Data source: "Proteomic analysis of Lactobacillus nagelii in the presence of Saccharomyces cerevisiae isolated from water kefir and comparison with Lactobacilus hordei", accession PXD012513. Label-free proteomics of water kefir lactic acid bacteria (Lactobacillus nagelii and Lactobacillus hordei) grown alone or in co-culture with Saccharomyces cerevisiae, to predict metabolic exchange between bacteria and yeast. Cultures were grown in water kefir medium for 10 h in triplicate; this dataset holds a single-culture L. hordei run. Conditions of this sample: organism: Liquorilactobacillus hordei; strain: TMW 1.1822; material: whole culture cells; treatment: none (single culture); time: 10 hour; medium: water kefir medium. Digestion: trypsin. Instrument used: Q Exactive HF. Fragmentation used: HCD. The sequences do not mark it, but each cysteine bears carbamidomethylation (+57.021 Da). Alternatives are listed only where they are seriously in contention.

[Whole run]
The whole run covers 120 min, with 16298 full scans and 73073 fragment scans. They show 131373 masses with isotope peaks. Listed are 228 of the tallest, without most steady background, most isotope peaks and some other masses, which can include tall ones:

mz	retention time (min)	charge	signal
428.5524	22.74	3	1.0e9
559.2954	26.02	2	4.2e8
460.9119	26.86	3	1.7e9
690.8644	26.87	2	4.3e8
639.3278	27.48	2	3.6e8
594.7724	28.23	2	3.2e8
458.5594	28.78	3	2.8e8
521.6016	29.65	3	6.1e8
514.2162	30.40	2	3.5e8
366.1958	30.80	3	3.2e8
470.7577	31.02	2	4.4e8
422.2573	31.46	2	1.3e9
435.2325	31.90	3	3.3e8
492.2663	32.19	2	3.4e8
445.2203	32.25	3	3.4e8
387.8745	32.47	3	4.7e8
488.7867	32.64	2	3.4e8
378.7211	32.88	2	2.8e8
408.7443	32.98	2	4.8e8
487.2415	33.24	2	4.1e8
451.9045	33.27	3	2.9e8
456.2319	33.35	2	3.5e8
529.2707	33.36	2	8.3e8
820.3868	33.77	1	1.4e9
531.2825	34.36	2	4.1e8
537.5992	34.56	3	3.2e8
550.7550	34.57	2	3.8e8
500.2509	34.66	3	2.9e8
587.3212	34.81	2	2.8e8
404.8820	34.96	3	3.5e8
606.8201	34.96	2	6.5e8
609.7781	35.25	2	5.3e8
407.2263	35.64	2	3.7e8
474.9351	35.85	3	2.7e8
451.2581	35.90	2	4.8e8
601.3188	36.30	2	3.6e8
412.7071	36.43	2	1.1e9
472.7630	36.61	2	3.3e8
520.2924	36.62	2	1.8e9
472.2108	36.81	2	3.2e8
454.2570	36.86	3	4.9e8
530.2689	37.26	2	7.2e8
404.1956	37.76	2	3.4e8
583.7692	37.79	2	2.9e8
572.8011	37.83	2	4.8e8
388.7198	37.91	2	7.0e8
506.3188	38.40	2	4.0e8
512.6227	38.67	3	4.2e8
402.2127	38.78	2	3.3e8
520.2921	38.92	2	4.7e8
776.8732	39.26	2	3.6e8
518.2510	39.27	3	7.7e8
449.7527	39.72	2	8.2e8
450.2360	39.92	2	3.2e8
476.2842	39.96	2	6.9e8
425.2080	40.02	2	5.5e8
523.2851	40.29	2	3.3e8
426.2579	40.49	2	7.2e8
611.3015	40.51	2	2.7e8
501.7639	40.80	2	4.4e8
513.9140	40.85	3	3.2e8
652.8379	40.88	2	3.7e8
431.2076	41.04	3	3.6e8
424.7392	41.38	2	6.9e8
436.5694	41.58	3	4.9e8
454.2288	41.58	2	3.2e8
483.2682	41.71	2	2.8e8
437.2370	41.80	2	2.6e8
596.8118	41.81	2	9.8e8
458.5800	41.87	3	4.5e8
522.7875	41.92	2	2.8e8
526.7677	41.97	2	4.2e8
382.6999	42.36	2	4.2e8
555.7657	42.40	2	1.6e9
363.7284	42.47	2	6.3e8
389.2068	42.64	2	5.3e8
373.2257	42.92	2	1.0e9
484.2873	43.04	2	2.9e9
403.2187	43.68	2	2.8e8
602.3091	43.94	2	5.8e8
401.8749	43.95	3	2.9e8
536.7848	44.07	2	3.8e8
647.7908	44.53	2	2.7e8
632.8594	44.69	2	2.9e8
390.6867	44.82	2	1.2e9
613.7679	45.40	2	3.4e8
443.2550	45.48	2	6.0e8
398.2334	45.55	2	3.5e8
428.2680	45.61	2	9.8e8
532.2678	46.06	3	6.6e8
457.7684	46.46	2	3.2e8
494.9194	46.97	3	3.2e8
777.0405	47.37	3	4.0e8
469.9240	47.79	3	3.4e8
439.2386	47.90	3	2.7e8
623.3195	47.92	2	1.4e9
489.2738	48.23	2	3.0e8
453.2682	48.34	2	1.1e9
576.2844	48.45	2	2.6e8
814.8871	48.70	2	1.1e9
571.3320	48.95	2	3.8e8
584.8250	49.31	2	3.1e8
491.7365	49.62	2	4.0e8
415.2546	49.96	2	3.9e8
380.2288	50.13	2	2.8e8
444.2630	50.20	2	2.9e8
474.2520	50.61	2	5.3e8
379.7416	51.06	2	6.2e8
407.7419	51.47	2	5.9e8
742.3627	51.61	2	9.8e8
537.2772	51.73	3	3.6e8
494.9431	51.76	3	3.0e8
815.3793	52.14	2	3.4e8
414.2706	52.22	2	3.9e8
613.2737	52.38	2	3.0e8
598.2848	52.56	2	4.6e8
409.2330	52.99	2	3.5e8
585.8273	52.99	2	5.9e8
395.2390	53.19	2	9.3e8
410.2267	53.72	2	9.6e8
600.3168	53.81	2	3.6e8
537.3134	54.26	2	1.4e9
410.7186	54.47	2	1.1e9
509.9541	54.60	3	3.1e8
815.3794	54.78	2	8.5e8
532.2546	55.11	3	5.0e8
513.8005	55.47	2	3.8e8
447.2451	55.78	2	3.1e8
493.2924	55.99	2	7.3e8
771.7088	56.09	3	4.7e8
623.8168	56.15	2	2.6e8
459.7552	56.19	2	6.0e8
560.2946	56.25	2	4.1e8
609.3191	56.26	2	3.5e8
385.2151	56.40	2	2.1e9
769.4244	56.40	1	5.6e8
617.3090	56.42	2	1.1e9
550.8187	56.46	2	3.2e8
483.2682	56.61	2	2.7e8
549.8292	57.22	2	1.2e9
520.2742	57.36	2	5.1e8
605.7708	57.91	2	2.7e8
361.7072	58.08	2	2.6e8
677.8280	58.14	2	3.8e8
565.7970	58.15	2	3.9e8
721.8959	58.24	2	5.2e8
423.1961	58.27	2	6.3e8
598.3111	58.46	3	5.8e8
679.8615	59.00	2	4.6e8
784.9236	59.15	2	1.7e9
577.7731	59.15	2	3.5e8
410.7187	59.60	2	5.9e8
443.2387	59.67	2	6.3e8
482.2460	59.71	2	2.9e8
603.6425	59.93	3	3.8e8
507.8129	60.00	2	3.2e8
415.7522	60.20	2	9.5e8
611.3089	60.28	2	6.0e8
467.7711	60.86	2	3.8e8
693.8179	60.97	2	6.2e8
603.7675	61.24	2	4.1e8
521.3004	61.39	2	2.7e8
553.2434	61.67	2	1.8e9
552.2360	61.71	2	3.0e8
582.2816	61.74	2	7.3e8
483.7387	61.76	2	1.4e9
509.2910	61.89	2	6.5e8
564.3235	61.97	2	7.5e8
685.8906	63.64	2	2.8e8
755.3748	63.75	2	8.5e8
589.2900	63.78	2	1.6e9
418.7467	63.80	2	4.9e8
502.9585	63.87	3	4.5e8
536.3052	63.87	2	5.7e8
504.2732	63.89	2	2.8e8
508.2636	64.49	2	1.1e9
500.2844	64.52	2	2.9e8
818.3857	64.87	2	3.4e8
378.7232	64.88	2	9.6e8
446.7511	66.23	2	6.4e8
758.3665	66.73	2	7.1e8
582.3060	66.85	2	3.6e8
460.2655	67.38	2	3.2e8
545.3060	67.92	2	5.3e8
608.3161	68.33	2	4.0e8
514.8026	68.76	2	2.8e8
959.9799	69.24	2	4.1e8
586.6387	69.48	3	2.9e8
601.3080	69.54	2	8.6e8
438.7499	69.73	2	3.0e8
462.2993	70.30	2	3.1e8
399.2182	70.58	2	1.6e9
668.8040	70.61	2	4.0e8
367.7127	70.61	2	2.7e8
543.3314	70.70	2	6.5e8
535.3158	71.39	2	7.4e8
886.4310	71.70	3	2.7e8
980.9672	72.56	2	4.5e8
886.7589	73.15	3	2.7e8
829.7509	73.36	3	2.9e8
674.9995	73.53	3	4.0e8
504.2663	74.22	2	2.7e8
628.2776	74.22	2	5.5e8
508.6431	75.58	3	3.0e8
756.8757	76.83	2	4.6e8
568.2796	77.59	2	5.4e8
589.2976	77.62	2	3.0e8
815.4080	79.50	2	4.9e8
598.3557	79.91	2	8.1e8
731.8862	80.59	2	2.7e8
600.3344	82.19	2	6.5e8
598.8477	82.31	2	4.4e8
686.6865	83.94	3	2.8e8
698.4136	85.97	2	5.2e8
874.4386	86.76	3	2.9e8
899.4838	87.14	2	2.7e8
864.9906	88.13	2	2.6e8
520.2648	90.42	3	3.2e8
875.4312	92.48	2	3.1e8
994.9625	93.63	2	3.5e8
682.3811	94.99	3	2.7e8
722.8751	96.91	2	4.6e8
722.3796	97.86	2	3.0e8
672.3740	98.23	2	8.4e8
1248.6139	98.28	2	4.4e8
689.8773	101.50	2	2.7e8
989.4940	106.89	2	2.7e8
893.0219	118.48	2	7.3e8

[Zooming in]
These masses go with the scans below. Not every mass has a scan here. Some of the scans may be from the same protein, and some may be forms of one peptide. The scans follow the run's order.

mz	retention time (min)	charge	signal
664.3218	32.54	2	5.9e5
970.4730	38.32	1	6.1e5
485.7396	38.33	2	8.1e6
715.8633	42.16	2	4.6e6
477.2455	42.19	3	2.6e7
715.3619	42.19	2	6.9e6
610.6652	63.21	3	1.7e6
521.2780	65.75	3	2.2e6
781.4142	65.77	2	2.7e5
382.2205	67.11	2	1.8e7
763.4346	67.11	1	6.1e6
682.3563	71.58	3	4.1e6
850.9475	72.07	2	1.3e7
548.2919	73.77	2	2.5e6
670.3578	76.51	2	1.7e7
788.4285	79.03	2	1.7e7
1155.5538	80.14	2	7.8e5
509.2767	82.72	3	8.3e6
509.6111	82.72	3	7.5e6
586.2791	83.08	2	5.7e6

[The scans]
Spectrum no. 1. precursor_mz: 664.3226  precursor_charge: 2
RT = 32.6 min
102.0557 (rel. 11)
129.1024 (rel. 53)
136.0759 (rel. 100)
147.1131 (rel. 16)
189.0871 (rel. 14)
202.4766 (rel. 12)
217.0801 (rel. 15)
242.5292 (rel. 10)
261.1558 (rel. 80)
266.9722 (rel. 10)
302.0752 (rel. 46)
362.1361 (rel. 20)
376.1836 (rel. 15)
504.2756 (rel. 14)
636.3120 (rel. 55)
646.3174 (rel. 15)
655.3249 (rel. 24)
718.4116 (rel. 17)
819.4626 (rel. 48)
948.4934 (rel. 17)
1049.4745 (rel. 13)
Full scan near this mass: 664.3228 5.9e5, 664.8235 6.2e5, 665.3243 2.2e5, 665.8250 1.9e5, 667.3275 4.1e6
Annotation:
147.1131	y1
261.1558	y2
376.1836	y3
504.2756	y4
718.4116	y6
819.4626	y7
948.4934	y8
217.0801	b2
129.1024	y1-H2O
362.1361	b3-H2O
1049.4745	b9-H2O
102.0557	a1
189.0871	a2
655.3249	prec-H2O(2+)
136.0759	imm. Y
Putative IDs:
- ESYETTLKDNK - 99%
Source protein: Uncharacterized protein (BSQ49_11935, A0A3S6QS51, Liquorilactobacillus hordei)

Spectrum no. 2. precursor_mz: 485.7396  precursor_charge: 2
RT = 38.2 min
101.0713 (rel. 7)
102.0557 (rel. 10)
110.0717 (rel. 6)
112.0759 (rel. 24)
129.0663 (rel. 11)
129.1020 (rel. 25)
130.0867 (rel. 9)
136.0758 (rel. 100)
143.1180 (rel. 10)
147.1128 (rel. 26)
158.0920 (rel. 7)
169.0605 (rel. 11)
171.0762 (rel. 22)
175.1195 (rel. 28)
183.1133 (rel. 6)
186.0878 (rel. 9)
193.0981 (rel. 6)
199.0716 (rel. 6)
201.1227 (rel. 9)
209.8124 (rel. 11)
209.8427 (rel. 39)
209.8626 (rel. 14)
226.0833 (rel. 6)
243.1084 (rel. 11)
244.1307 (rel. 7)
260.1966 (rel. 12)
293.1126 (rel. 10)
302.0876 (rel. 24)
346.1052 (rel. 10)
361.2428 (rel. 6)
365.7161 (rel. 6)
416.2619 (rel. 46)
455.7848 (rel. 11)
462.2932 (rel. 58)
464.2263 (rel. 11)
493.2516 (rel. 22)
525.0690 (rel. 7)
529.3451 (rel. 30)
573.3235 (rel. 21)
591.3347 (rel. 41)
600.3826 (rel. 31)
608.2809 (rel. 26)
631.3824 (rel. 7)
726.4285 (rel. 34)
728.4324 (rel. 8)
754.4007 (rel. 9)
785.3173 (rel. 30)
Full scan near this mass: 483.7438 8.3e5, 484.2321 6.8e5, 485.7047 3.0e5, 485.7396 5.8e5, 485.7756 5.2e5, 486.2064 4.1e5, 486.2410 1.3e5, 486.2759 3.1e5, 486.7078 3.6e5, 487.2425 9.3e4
Compared with scan 1, this peptide measures about 357.17 Da lighter. Shared peaks include that scan's y1. Shifted by that mass: scan 1's y6 to 361.2428 (y3 here), y7 to 462.2932 (y4 here), y8 to 591.3347 (y5 here).
Annotation:
147.1128	y1
260.1966	y2
361.2428	y3
462.2932	y4
591.3347	y5
754.4007	y6
129.1020	y1-H2O
130.0867	y1-NH3
573.3235	y5-H2O
199.0716	b2-H2O
102.0557	a1
136.0758	imm. Y
Putative IDs:
- ESYETTLK - 99%
Source protein: Uncharacterized protein (BSQ49_11935, A0A3S6QS51, Liquorilactobacillus hordei)
Probably mixed in: GANQAIAAVR, 2+, precursor 485.77. Ions: b2 129.0663, y1 175.1195, b3 243.1084, y4 416.2619, y5 529.3451, y6 600.3826

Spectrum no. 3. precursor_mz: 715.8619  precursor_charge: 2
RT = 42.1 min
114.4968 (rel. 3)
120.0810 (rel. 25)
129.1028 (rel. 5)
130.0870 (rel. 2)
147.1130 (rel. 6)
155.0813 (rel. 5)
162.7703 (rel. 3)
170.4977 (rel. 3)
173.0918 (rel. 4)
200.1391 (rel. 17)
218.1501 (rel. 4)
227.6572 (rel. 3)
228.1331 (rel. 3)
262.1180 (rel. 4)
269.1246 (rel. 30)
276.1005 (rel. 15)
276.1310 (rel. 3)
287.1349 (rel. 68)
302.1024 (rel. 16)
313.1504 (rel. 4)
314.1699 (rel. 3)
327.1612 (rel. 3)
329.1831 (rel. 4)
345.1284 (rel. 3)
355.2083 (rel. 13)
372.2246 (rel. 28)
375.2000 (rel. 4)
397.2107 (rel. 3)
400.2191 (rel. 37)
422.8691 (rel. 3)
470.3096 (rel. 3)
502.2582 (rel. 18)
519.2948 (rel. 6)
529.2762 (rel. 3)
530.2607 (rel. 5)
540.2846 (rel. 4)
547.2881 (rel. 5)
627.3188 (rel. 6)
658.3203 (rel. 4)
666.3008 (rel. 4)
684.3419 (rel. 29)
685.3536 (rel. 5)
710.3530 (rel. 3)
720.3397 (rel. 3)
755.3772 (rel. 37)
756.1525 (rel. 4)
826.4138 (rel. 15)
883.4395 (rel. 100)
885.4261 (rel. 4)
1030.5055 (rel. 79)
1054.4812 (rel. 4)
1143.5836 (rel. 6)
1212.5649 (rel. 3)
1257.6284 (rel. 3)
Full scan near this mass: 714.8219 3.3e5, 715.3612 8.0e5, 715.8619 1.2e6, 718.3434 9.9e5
Annotation:
147.1130	y1
218.1501	y2
355.2083	y3
540.2846	y5
627.3188	y6
684.3419	y7
755.3772	y8
826.4138	y9
883.4395	y10
1030.5055	y11
1143.5836	y12
1257.6284	y13
173.0918	b2
287.1349	b3
400.2191	b4
547.2881	b5
1212.5649	b13
129.1028	y1-H2O
130.0870	y1-NH3
200.1391	y2-H2O
155.0813	b2-H2O
269.1246	b3-H2O
529.2762	b5-H2O
530.2607	b5-NH3
658.3203	b7-NH3
372.2246	a4
519.2948	a5
228.1331	internal-NL
329.1831	internal-TNL
375.2000	internal-NLF
120.0810	imm. F
Putative IDs:
- ATNLFGAAGSGQHAK isolated at M+1 - 99%
Source protein: Oxidoreductase (BSQ49_11200, A0A3Q8CY86, Liquorilactobacillus hordei)

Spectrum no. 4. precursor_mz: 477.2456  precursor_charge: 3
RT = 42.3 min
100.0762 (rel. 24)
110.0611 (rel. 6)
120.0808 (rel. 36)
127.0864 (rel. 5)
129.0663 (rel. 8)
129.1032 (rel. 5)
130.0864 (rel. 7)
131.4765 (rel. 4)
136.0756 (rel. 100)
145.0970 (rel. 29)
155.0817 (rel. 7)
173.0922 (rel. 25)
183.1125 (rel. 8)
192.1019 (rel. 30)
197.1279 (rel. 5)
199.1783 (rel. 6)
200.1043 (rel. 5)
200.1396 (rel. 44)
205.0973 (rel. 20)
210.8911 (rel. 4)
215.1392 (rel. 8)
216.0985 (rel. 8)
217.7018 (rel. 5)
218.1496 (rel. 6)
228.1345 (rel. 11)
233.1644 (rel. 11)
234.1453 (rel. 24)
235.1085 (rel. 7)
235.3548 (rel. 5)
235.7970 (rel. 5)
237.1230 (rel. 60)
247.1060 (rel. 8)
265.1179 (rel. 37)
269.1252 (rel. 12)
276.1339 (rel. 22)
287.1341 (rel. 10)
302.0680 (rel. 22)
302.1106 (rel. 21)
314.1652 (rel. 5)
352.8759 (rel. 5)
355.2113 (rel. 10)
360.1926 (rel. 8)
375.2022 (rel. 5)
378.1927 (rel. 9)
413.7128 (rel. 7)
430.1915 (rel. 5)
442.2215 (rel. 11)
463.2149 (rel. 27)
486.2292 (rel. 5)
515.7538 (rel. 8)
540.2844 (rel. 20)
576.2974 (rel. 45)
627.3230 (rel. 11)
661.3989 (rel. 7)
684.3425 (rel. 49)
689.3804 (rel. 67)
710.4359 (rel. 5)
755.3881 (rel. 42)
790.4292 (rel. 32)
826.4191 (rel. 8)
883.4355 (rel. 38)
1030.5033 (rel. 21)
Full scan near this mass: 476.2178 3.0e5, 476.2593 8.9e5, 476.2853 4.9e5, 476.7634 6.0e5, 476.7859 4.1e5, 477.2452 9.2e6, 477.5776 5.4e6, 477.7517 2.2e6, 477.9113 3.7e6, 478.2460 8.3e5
Annotation:
218.1496	y2
355.2113	y3
540.2844	y5
627.3230	y6
314.1652	y6(2+)
684.3425	y7
755.3881	y8
378.1927	y8(2+)
826.4191	y9
413.7128	y9(2+)
883.4355	y10
442.2215	y10(2+)
1030.5033	y11
515.7538	y11(2+)
173.0922	b2
287.1341	b3
129.1032	y1-H2O
130.0864	y1-NH3
200.1396	y2-H2O
155.0817	b2-H2O
269.1252	b3-H2O
145.0970	a2
200.1043	internal-GAA
216.0985	internal-AGS
276.1339	internal-FGA
375.2022	internal-NLF
120.0808	imm. F
Putative IDs:
- ATNLFGAAGSGQHAK - 99%
Source protein: Oxidoreductase (BSQ49_11200, A0A3Q8CY86, Liquorilactobacillus hordei)

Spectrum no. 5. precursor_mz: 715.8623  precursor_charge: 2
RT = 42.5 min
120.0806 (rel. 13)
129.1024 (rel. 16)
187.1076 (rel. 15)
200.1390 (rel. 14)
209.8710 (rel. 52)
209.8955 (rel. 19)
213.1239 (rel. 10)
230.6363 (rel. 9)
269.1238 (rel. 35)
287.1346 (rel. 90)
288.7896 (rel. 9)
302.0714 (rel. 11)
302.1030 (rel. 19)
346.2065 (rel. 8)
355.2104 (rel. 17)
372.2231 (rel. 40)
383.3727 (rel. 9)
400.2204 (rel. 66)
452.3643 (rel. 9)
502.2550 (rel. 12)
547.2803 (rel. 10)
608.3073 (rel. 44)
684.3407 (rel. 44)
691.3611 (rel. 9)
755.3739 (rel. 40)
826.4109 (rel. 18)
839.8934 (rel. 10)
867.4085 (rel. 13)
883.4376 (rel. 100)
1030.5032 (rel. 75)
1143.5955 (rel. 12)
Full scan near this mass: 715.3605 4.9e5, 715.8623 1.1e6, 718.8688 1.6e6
Annotation:
355.2104	y3
684.3407	y7
755.3739	y8
826.4109	y9
883.4376	y10
1030.5032	y11
1143.5955	y12
287.1346	b3
400.2204	b4
547.2803	b5
129.1024	y1-H2O
200.1390	y2-H2O
269.1238	b3-H2O
372.2231	a4
120.0806	imm. F
Putative IDs:
- ATNLFGAAGSGQHAK isolated at M+1 - 99%
Source protein: Oxidoreductase (BSQ49_11200, A0A3Q8CY86, Liquorilactobacillus hordei)

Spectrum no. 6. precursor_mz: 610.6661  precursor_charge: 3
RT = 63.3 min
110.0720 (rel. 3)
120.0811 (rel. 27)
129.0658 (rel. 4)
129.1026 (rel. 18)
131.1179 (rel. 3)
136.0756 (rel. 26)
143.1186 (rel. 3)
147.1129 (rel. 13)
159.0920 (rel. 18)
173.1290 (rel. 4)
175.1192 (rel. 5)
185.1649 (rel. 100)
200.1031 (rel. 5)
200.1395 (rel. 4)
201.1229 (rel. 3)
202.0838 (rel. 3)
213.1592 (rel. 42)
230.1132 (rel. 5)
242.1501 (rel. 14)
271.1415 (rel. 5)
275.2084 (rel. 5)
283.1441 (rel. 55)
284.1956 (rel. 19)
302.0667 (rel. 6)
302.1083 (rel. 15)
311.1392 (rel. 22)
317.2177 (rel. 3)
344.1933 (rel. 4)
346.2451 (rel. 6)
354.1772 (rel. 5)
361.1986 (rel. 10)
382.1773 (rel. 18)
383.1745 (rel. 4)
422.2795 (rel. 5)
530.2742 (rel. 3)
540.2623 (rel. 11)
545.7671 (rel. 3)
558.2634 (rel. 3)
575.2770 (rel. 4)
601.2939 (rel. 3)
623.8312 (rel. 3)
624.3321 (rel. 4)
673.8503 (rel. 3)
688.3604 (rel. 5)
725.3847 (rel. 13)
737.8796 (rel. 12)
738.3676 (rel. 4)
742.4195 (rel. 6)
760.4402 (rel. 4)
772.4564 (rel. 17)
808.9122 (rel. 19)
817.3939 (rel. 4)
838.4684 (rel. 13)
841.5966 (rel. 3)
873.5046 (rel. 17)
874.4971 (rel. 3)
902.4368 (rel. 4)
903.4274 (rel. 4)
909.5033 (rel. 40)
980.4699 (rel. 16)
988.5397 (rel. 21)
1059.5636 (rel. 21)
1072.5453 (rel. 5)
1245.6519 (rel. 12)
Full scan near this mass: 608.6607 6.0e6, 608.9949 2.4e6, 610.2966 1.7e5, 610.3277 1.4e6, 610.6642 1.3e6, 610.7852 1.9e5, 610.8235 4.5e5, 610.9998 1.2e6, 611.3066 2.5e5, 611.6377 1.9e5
Annotation:
147.1129	y1
275.2084	y2
346.2451	y3
772.4564	y7
873.5046	y8
988.5397	y9
1059.5636	y10
1245.6519	y11
673.8503	y12(2+)
737.8796	y14(2+)
808.9122	y16(2+)
213.1592	b2
284.1956	b3
129.1026	y1-H2O
185.1649	a2
129.0658	internal-AG
200.1031	internal-AAG
200.1395	internal-AK
230.1132	internal-GAT
242.1501	internal-VAA
271.1415	internal-AAGA
159.0920	imm. W
Putative IDs:
- LVAAGATWADTPTEVAKK isolated at M+1 - 99%
Source protein: Oxidoreductase (BSQ49_11200, A0A3Q8CY86, Liquorilactobacillus hordei)

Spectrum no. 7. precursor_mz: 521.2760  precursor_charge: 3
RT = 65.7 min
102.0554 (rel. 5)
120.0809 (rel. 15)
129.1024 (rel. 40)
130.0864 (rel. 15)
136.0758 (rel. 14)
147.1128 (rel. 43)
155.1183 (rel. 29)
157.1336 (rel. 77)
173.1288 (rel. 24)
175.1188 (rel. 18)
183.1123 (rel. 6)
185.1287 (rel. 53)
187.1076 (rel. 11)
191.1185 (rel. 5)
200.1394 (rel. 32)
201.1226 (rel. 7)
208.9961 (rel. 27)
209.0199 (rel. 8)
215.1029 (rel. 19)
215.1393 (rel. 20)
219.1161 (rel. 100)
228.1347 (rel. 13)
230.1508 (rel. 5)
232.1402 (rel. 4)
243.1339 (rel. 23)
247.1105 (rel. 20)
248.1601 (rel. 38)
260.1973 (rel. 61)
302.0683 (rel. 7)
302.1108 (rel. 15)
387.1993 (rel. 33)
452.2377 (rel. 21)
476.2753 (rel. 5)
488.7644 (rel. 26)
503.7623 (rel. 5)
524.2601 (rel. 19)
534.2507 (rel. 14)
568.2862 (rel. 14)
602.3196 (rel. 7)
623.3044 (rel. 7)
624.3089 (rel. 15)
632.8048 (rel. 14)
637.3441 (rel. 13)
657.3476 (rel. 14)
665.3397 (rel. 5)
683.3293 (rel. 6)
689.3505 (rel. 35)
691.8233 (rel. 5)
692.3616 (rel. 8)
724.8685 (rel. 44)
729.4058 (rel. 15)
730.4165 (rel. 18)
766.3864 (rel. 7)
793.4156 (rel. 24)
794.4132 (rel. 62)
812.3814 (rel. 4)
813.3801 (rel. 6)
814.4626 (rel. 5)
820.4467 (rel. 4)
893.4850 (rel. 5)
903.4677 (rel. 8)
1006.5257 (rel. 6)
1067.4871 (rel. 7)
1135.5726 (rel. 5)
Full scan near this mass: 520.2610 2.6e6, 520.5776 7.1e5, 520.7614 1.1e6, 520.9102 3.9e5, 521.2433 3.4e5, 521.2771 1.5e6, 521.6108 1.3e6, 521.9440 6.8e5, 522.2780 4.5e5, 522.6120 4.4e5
Annotation:
147.1128	y1
260.1973	y2
692.3616	y6
1006.5257	y9
503.7623	y9(2+)
1135.5726	y10
568.2862	y10(2+)
632.8048	y11(2+)
689.3505	y12(2+)
724.8685	y13(2+)
185.1287	b2
129.1024	y1-H2O
130.0864	y1-NH3
657.3476	y12-CH4SO(2+)
157.1336	a2
102.0554	imm. E
Putative IDs:
- IALEEADKM[Oxidation]GLDLK - 99%
Source protein: Oxidoreductase (BSQ49_11200, A0A3Q8CY86, Liquorilactobacillus hordei)

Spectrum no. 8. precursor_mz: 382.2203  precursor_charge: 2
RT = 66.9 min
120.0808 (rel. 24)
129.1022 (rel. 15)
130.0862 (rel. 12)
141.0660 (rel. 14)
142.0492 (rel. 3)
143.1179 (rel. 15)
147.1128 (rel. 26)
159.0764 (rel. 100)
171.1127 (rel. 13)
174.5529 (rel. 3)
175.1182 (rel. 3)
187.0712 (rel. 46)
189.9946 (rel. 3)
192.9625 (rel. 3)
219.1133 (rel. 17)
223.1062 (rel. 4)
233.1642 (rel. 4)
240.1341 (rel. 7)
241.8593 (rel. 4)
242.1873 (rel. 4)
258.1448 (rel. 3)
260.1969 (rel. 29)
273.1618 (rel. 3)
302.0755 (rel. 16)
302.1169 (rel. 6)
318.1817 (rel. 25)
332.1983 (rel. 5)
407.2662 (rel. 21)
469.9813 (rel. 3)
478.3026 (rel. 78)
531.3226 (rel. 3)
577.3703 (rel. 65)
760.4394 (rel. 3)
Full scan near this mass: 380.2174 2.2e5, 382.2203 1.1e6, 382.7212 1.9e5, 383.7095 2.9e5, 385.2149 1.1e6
Annotation:
147.1128	y1
260.1969	y2
407.2662	y3
478.3026	y4
577.3703	y5
187.0712	b2
129.1022	y1-H2O
130.0862	y1-NH3
242.1873	y2-H2O
159.0764	a2
258.1448	a3
143.1179	internal-AV-CO
171.1127	internal-AV
219.1133	internal-AF
318.1817	internal-VAF
332.1983	internal-AFL
120.0808	imm. F
Putative IDs:
- DAVAFLK - 99%
Source protein: Uncharacterized protein (BSQ49_11935, A0A3S6QS51, Liquorilactobacillus hordei)

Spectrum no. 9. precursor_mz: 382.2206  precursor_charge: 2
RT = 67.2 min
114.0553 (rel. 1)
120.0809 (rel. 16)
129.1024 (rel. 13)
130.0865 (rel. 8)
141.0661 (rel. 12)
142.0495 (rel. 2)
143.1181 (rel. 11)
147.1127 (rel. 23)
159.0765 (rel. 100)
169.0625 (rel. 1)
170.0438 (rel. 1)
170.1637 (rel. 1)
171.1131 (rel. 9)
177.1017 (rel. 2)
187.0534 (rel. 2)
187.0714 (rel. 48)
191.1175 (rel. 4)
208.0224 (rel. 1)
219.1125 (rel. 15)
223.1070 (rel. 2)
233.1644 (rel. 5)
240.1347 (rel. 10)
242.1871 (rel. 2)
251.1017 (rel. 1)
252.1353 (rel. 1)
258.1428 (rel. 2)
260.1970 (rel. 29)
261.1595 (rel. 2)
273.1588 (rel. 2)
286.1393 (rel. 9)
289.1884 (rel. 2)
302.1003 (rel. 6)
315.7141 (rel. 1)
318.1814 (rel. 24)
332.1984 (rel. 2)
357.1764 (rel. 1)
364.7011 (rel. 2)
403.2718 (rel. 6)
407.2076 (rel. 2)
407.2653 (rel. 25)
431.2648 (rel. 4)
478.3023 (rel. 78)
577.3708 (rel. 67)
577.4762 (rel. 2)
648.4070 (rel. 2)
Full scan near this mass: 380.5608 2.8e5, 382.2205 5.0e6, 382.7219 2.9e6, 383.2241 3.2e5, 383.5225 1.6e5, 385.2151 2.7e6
Same precursor as scan 8 and at about the same time. Shared peaks include scan 8's b2, y1, y2, y3, y4 and y5.
Annotation:
147.1127	y1
260.1970	y2
407.2653	y3
478.3023	y4
577.3708	y5
289.1884	y5(2+)
648.4070	y6
187.0714	b2
286.1393	b3
357.1764	b4
129.1024	y1-H2O
130.0865	y1-NH3
242.1871	y2-H2O
169.0625	b2-H2O
159.0765	a2
258.1428	a3
143.1181	internal-AV-CO
171.1131	internal-AV
191.1175	internal-AF-CO
219.1125	internal-AF
233.1644	internal-FL-CO
261.1595	internal-FL
318.1814	internal-VAF
332.1984	internal-AFL
431.2648	internal-VAFL
120.0809	imm. F
Putative IDs:
- DAVAFLK - 99%
Source protein: Uncharacterized protein (BSQ49_11935, A0A3S6QS51, Liquorilactobacillus hordei)

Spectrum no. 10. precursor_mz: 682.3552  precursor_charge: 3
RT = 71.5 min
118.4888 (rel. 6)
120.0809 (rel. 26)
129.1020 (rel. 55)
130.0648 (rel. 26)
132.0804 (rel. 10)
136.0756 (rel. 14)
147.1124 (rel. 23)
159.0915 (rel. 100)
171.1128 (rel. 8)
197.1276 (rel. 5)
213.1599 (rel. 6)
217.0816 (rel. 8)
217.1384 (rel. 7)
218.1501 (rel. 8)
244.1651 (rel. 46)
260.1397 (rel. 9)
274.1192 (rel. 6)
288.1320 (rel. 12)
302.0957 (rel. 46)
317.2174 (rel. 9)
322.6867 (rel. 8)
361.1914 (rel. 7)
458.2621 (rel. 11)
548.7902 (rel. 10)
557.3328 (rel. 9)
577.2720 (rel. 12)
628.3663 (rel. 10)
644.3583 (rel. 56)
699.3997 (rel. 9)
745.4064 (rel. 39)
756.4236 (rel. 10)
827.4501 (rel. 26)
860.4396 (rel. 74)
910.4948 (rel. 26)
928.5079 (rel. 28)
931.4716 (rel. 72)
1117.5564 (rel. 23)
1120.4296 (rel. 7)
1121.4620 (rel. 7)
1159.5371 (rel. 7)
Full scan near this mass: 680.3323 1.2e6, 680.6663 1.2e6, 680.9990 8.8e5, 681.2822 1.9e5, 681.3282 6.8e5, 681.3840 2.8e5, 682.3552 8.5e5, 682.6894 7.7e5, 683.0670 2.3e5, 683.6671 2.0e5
Annotation:
147.1124	y1
218.1501	y2
317.2174	y3
644.3583	y6
322.6867	y6(2+)
745.4064	y7
860.4396	y8
931.4716	y9
1117.5564	y10
217.0816	b2
458.2621	b4
557.3328	b5
628.3663	b6
699.3997	b7
756.4236	b8
827.4501	b9
928.5079	b10
129.1020	y1-H2O
910.4948	b10-H2O
548.7902	b11-H2O(2+)
171.1128	internal-VA
213.1599	internal-LV
260.1397	internal-TW-CO
288.1320	internal-TW
159.0915	imm. W
Putative IDs:
- TDKLVAAGATWADTPTEVAK - 99%
Source protein: Oxidoreductase (BSQ49_11200, A0A3Q8CY86, Liquorilactobacillus hordei)

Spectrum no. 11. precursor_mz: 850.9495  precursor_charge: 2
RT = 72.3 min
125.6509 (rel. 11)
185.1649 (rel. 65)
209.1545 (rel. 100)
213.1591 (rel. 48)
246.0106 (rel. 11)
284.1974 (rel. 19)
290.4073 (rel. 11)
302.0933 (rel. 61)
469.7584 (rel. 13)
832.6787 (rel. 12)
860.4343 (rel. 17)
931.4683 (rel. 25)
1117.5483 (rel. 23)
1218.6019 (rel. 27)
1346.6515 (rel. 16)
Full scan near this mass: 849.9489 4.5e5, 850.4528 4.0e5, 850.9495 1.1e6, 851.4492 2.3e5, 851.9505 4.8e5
Against scan 10, this peptide measures about 344.16 Da lighter. Recurring here: that scan's y8, y9 and y10.
Annotation:
860.4343	y8
931.4683	y9
1117.5483	y10
1218.6019	y11
1346.6515	y13
213.1591	b2
284.1974	b3
185.1649	a2
Putative IDs:
- LVAAGATWADTPTEVAK - 90%
Source protein: Oxidoreductase (BSQ49_11200, A0A3Q8CY86, Liquorilactobacillus hordei)

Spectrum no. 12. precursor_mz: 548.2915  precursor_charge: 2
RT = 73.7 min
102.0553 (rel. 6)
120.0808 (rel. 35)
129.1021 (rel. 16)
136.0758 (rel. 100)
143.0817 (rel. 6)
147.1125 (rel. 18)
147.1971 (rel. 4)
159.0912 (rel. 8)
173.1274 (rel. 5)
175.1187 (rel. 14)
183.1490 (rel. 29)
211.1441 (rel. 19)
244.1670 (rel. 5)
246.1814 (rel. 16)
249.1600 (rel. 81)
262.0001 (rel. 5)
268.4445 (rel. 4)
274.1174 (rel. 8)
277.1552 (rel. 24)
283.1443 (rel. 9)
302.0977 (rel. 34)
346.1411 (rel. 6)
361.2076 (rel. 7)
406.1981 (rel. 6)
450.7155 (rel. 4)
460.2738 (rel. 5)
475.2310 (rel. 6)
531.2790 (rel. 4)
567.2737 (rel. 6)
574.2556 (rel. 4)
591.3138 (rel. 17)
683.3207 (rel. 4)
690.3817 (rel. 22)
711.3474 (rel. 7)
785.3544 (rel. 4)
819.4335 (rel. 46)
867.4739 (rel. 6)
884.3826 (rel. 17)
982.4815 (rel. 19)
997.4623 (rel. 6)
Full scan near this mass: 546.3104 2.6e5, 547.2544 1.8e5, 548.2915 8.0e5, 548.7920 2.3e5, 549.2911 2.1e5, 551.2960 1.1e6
Annotation:
147.1125	y1
246.1814	y2
361.2076	y3
460.2738	y4
591.3138	y5
690.3817	y6
819.4335	y7
982.4815	y8
277.1552	b2
406.1981	b3
129.1021	y1-H2O
249.1600	a2
346.1411	internal-MVD
102.0553	imm. E
136.0758	imm. Y
Putative IDs:
- LYEVMVDVK - 99%
Source protein: Oxidoreductase (BSQ49_11200, A0A3Q8CY86, Liquorilactobacillus hordei)

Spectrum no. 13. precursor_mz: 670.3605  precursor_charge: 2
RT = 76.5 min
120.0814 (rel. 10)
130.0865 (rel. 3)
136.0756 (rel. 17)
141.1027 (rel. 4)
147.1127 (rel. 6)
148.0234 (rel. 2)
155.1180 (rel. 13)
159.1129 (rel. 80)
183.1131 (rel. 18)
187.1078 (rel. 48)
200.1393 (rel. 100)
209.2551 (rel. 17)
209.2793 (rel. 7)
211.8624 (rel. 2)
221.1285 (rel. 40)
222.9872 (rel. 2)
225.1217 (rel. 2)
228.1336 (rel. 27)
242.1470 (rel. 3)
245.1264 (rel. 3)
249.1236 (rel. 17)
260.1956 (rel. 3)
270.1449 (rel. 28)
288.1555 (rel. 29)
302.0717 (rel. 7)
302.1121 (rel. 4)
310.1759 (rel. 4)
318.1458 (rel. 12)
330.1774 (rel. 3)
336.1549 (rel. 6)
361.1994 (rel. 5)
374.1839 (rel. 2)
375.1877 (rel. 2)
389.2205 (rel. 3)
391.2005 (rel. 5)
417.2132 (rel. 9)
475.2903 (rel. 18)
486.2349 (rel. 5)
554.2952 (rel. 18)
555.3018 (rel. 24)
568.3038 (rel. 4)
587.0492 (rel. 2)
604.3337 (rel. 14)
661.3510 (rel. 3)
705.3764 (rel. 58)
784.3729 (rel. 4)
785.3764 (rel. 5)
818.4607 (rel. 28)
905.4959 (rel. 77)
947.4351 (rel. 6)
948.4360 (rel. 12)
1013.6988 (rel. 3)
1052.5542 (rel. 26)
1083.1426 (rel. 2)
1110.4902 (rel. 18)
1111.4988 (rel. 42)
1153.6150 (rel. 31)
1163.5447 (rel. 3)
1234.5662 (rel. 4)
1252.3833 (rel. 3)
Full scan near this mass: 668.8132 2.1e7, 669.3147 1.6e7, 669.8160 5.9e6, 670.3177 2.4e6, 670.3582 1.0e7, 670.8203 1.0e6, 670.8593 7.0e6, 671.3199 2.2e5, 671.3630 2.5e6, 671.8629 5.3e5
Annotation:
147.1127	y1
260.1956	y2
475.2903	y4
604.3337	y5
705.3764	y6
818.4607	y7
905.4959	y8
1052.5542	y9
1153.6150	y10
187.1078	b2
288.1555	b3
130.0865	y1-NH3
568.3038	y10-H2O(2+)
270.1449	b3-H2O
417.2132	b4-H2O
159.1129	a2
661.3510	prec-H2O(2+)
221.1285	internal-TF-CO
249.1236	internal-TF
318.1458	internal-TFS-H2O
336.1549	internal-TFS
120.0814	imm. F
Putative IDs:
- SVTFSITESQLK - 99%
Source protein: Uncharacterized protein (BSQ49_11935, A0A3S6QS51, Liquorilactobacillus hordei)

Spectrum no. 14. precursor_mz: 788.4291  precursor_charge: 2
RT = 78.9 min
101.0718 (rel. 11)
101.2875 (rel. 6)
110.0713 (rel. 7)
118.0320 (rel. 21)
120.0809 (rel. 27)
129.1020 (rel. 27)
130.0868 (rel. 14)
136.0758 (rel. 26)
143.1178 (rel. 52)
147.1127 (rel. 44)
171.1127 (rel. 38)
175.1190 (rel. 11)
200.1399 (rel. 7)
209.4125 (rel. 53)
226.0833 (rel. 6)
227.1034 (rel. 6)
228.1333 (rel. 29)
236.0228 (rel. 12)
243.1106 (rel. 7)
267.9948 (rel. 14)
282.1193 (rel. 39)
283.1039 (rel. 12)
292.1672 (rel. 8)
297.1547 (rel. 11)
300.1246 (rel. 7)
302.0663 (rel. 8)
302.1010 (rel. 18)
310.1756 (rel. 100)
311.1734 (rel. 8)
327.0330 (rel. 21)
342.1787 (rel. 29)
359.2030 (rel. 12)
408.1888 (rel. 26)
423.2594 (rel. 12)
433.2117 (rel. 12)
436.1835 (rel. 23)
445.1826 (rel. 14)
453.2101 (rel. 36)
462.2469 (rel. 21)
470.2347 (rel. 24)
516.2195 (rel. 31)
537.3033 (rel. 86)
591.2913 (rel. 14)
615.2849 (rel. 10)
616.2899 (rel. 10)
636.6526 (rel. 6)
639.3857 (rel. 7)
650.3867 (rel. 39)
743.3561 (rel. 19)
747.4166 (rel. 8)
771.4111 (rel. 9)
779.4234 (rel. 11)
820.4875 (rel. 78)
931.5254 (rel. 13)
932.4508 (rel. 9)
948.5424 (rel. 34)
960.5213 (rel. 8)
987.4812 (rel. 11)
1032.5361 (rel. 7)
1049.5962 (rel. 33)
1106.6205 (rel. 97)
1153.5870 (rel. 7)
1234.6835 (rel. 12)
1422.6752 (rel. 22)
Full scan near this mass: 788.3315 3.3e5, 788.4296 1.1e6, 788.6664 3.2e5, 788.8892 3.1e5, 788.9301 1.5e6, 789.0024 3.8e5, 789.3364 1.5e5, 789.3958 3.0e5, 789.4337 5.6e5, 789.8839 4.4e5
Annotation:
147.1127	y1
310.1756	y2
423.2594	y3
537.3033	y4
650.3867	y5
820.4875	y7
948.5424	y8
1049.5962	y9
1106.6205	y10
1234.6835	y11
171.1127	b2
228.1333	b3
342.1787	b4
470.2347	b5
1153.5870	b12
129.1020	y1-H2O
130.0868	y1-NH3
292.1672	y2-H2O
931.5254	y8-NH3
453.2101	b5-NH3
143.1178	a2
200.1399	a3
779.4234	prec-H2O(2+)
243.1106	internal-NQ
101.0718	imm. Q
136.0758	imm. Y
Putative IDs:
- GLGNQGTQGLINIYK - 99%
Source protein: Oxidoreductase (BSQ49_11200, A0A3Q8CY86, Liquorilactobacillus hordei)

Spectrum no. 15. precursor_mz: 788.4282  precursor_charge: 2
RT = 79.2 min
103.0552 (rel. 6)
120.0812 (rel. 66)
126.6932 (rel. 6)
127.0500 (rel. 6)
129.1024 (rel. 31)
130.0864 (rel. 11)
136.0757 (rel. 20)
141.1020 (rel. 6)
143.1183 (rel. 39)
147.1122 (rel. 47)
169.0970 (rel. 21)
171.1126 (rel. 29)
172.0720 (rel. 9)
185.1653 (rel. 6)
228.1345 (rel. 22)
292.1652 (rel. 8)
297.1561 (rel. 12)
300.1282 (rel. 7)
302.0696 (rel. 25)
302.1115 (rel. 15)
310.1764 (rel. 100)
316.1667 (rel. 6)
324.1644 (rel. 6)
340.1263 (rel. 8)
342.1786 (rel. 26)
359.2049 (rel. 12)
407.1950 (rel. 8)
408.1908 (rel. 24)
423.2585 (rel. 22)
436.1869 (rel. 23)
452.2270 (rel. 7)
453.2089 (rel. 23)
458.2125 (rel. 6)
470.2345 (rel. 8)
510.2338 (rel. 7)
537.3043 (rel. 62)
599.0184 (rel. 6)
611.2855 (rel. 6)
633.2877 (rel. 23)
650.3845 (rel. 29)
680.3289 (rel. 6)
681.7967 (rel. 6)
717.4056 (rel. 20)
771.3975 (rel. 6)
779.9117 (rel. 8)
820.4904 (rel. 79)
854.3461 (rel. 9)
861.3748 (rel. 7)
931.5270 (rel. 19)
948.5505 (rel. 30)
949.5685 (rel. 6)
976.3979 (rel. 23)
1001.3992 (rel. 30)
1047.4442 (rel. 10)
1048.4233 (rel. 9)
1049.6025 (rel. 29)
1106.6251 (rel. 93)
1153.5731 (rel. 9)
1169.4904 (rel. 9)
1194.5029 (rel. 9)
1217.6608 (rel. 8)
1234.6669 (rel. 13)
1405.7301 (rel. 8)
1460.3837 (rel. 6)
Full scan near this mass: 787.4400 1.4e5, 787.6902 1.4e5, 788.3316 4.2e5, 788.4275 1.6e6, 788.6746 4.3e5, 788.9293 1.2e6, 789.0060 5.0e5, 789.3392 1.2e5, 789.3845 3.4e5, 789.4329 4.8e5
The same precursor as scan 14 and at about the same time. Recurring here: scan 14's y3, y4, y5, y7, y8, y9, y10 and y11.
Annotation:
147.1122	y1
310.1764	y2
423.2585	y3
537.3043	y4
650.3845	y5
820.4904	y7
948.5505	y8
1049.6025	y9
1106.6251	y10
1234.6669	y11
1405.7301	y13
171.1126	b2
228.1345	b3
342.1786	b4
470.2345	b5
1153.5731	b12
129.1024	y1-H2O
130.0864	y1-NH3
292.1652	y2-H2O
931.5270	y8-NH3
1217.6608	y11-NH3
324.1644	b4-H2O
452.2270	b5-H2O
453.2089	b5-NH3
510.2338	b6-NH3
611.2855	b7-NH3
143.1183	a2
779.9117	prec-NH3(2+)
172.0720	internal-GN
300.1282	internal-GNQ
136.0757	imm. Y
Putative IDs:
- GLGNQGTQGLINIYK - 99%
Source protein: Oxidoreductase (BSQ49_11200, A0A3Q8CY86, Liquorilactobacillus hordei)

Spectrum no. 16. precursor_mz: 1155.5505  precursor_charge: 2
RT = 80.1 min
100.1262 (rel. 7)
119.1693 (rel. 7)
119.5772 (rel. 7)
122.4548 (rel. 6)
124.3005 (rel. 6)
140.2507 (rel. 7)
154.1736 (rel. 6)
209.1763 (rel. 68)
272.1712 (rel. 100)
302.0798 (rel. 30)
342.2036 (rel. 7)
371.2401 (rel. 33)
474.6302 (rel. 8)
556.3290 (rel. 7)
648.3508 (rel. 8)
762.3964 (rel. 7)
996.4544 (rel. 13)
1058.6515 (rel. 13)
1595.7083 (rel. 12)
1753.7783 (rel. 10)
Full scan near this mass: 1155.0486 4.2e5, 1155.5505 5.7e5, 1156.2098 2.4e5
Annotation:
272.1712	y2
371.2401	y3
648.3508	y5
762.3964	y6
996.4544	y8
1595.7083	y14
1753.7783	y16
342.2036	b3
556.3290	b5
Putative IDs:
- VLETLSAGGANNWSM[Oxidation]NNYVPR isolated at M+1 - 90%
Source protein: Oxidoreductase (BSQ49_11200, A0A3Q8CY86, Liquorilactobacillus hordei)

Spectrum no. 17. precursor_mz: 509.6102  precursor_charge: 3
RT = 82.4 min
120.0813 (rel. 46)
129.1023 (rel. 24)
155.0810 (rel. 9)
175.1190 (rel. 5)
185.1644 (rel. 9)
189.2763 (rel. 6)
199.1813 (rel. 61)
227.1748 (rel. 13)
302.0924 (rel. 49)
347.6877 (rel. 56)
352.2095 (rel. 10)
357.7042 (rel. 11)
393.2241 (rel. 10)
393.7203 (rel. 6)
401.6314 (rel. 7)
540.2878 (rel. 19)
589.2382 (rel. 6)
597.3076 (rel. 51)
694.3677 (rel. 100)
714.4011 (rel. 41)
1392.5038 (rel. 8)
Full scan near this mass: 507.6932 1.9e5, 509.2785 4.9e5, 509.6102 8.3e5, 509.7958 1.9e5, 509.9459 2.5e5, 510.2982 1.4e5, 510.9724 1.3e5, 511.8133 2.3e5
Annotation:
175.1190	y1
393.2241	y3
540.2878	y4
597.3076	y5
694.3677	y6
347.6877	y6(2+)
227.1748	b2
199.1813	a2
155.0810	internal-PG
120.0813	imm. F
Putative IDs:
- ILKNDFTPGFFAR isolated at M+1 - 98%
Source protein: Oxidoreductase (BSQ49_11200, A0A3Q8CY86, Liquorilactobacillus hordei)

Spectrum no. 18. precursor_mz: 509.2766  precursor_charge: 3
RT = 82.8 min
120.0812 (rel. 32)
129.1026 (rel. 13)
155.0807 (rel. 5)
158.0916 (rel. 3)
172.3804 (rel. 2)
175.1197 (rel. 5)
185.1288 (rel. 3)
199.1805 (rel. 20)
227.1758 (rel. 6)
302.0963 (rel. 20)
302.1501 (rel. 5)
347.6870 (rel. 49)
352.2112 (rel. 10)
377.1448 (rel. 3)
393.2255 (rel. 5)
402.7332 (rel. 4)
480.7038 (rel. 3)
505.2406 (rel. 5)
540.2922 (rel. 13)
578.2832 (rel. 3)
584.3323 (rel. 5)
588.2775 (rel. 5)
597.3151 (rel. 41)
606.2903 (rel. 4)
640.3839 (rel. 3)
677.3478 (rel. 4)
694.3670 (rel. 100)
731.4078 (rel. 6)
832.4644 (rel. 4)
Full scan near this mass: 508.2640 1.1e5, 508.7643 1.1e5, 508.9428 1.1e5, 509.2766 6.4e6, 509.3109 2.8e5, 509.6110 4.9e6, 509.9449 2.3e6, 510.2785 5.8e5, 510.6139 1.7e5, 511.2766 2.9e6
Annotation:
175.1197	y1
393.2255	y3
540.2922	y4
597.3151	y5
694.3670	y6
347.6870	y6(2+)
227.1758	b2
731.4078	b6
832.4644	b7
158.0916	y1-NH3
677.3478	y6-NH3
199.1805	a2
155.0807	internal-PG
302.1501	internal-PGF
377.1448	internal-NDF
505.2406	internal-KNDF
120.0812	imm. F
Putative IDs:
- ILKNDFTPGFFAR - 99%
Source protein: Oxidoreductase (BSQ49_11200, A0A3Q8CY86, Liquorilactobacillus hordei)

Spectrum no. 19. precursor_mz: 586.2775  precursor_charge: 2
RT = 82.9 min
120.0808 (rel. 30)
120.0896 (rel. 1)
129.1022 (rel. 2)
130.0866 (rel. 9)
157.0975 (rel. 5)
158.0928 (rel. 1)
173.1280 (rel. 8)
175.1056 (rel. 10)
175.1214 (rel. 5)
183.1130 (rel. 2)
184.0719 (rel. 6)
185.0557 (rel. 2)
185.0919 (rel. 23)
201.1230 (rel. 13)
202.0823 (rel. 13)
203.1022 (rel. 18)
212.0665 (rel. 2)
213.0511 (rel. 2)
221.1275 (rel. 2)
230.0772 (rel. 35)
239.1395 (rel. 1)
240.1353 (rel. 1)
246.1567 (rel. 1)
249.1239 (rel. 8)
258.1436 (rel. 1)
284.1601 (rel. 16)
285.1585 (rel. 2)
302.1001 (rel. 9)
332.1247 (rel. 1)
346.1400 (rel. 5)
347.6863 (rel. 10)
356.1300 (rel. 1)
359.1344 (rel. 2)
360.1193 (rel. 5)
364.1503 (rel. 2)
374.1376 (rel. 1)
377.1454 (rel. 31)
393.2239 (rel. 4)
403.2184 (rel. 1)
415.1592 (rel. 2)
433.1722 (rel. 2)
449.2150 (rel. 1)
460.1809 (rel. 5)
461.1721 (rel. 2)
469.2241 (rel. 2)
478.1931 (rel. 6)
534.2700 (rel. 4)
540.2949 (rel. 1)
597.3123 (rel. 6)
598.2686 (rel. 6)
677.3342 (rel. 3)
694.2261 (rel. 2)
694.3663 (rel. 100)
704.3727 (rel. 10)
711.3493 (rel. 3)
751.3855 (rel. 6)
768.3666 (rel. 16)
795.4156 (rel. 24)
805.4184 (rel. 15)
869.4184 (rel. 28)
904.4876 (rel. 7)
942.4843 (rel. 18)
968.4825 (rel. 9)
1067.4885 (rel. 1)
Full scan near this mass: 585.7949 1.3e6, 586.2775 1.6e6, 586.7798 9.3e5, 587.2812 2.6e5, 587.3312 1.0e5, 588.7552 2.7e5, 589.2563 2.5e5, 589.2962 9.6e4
Compared with scan 18, the neutral mass is about 354.27 Da lighter. Shared peaks include that scan's y1, y3, y4, y5, y6 and y6(2+). Shifted by that mass: that scan's b6 to 377.1454 (b3 here), b7 to 478.1931 (b4 here).
Annotation:
175.1214	y1
246.1567	y2
393.2239	y3
540.2949	y4
597.3123	y5
694.3663	y6
347.6863	y6(2+)
795.4156	y7
942.4843	y8
230.0772	b2
377.1454	b3
478.1931	b4
158.0928	y1-NH3
677.3342	y6-NH3
212.0665	b2-H2O
213.0511	b2-NH3
359.1344	b3-H2O
360.1193	b3-NH3
460.1809	b4-H2O
202.0823	a2
221.1275	internal-FT-CO
249.1239	internal-FT
346.1400	internal-DFT-H2O
364.1503	internal-DFT
449.2150	internal-PGFF
120.0808	imm. F
Putative IDs:
- NDFTPGFFAR - 99%
Source protein: Oxidoreductase (BSQ49_11200, A0A3Q8CY86, Liquorilactobacillus hordei)

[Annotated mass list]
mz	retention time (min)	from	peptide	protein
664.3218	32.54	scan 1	ESYETTLKDNK	Uncharacterized protein (A0A3S6QS51)
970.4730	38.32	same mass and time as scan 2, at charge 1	ESYETTLK	Uncharacterized protein (A0A3S6QS51)
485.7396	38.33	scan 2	ESYETTLK	Uncharacterized protein (A0A3S6QS51)
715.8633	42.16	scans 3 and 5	ATNLFGAAGSGQHAK isolated at M+1	Oxidoreductase (A0A3Q8CY86)
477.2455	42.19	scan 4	ATNLFGAAGSGQHAK	Oxidoreductase (A0A3Q8CY86)
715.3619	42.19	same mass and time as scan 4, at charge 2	ATNLFGAAGSGQHAK	Oxidoreductase (A0A3Q8CY86)
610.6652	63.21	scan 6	LVAAGATWADTPTEVAKK isolated at M+1	Oxidoreductase (A0A3Q8CY86)
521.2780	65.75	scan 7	IALEEADKM[Oxidation]GLDLK	Oxidoreductase (A0A3Q8CY86)
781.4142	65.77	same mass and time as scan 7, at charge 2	IALEEADKM[Oxidation]GLDLK	Oxidoreductase (A0A3Q8CY86)
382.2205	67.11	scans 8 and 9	DAVAFLK	Uncharacterized protein (A0A3S6QS51)
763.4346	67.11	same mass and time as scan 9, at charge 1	DAVAFLK	Uncharacterized protein (A0A3S6QS51)
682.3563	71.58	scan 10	TDKLVAAGATWADTPTEVAK	Oxidoreductase (A0A3Q8CY86)
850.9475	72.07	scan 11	LVAAGATWADTPTEVAK	Oxidoreductase (A0A3Q8CY86)
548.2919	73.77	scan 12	LYEVMVDVK	Oxidoreductase (A0A3Q8CY86)
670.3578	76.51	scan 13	SVTFSITESQLK	Uncharacterized protein (A0A3S6QS51)
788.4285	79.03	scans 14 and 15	GLGNQGTQGLINIYK	Oxidoreductase (A0A3Q8CY86)
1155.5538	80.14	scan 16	VLETLSAGGANNWSM[Oxidation]NNYVPR isolated at M+1	Oxidoreductase (A0A3Q8CY86)
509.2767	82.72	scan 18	ILKNDFTPGFFAR	Oxidoreductase (A0A3Q8CY86)
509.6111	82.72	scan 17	ILKNDFTPGFFAR isolated at M+1	Oxidoreductase (A0A3Q8CY86)
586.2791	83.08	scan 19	NDFTPGFFAR	Oxidoreductase (A0A3Q8CY86)

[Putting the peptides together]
- Scans 1, 2, 8, 9 and 13: 4 peptides of Uncharacterized protein (BSQ49_11935, A0A3S6QS51, Liquorilactobacillus hordei). These scans cover residues 16-26, 28-34 and 46-57 of its 82 residues.
- Scans 3, 4, 5, 6, 7, 10, 11, 12, 14, 15, 16, 17, 18 and 19: 10 peptides of Oxidoreductase (BSQ49_11200, A0A3Q8CY86, Liquorilactobacillus hordei). These scans cover residues 42-62, 162-176, 207-240, 248-261 and 269-292 of its 292 residues.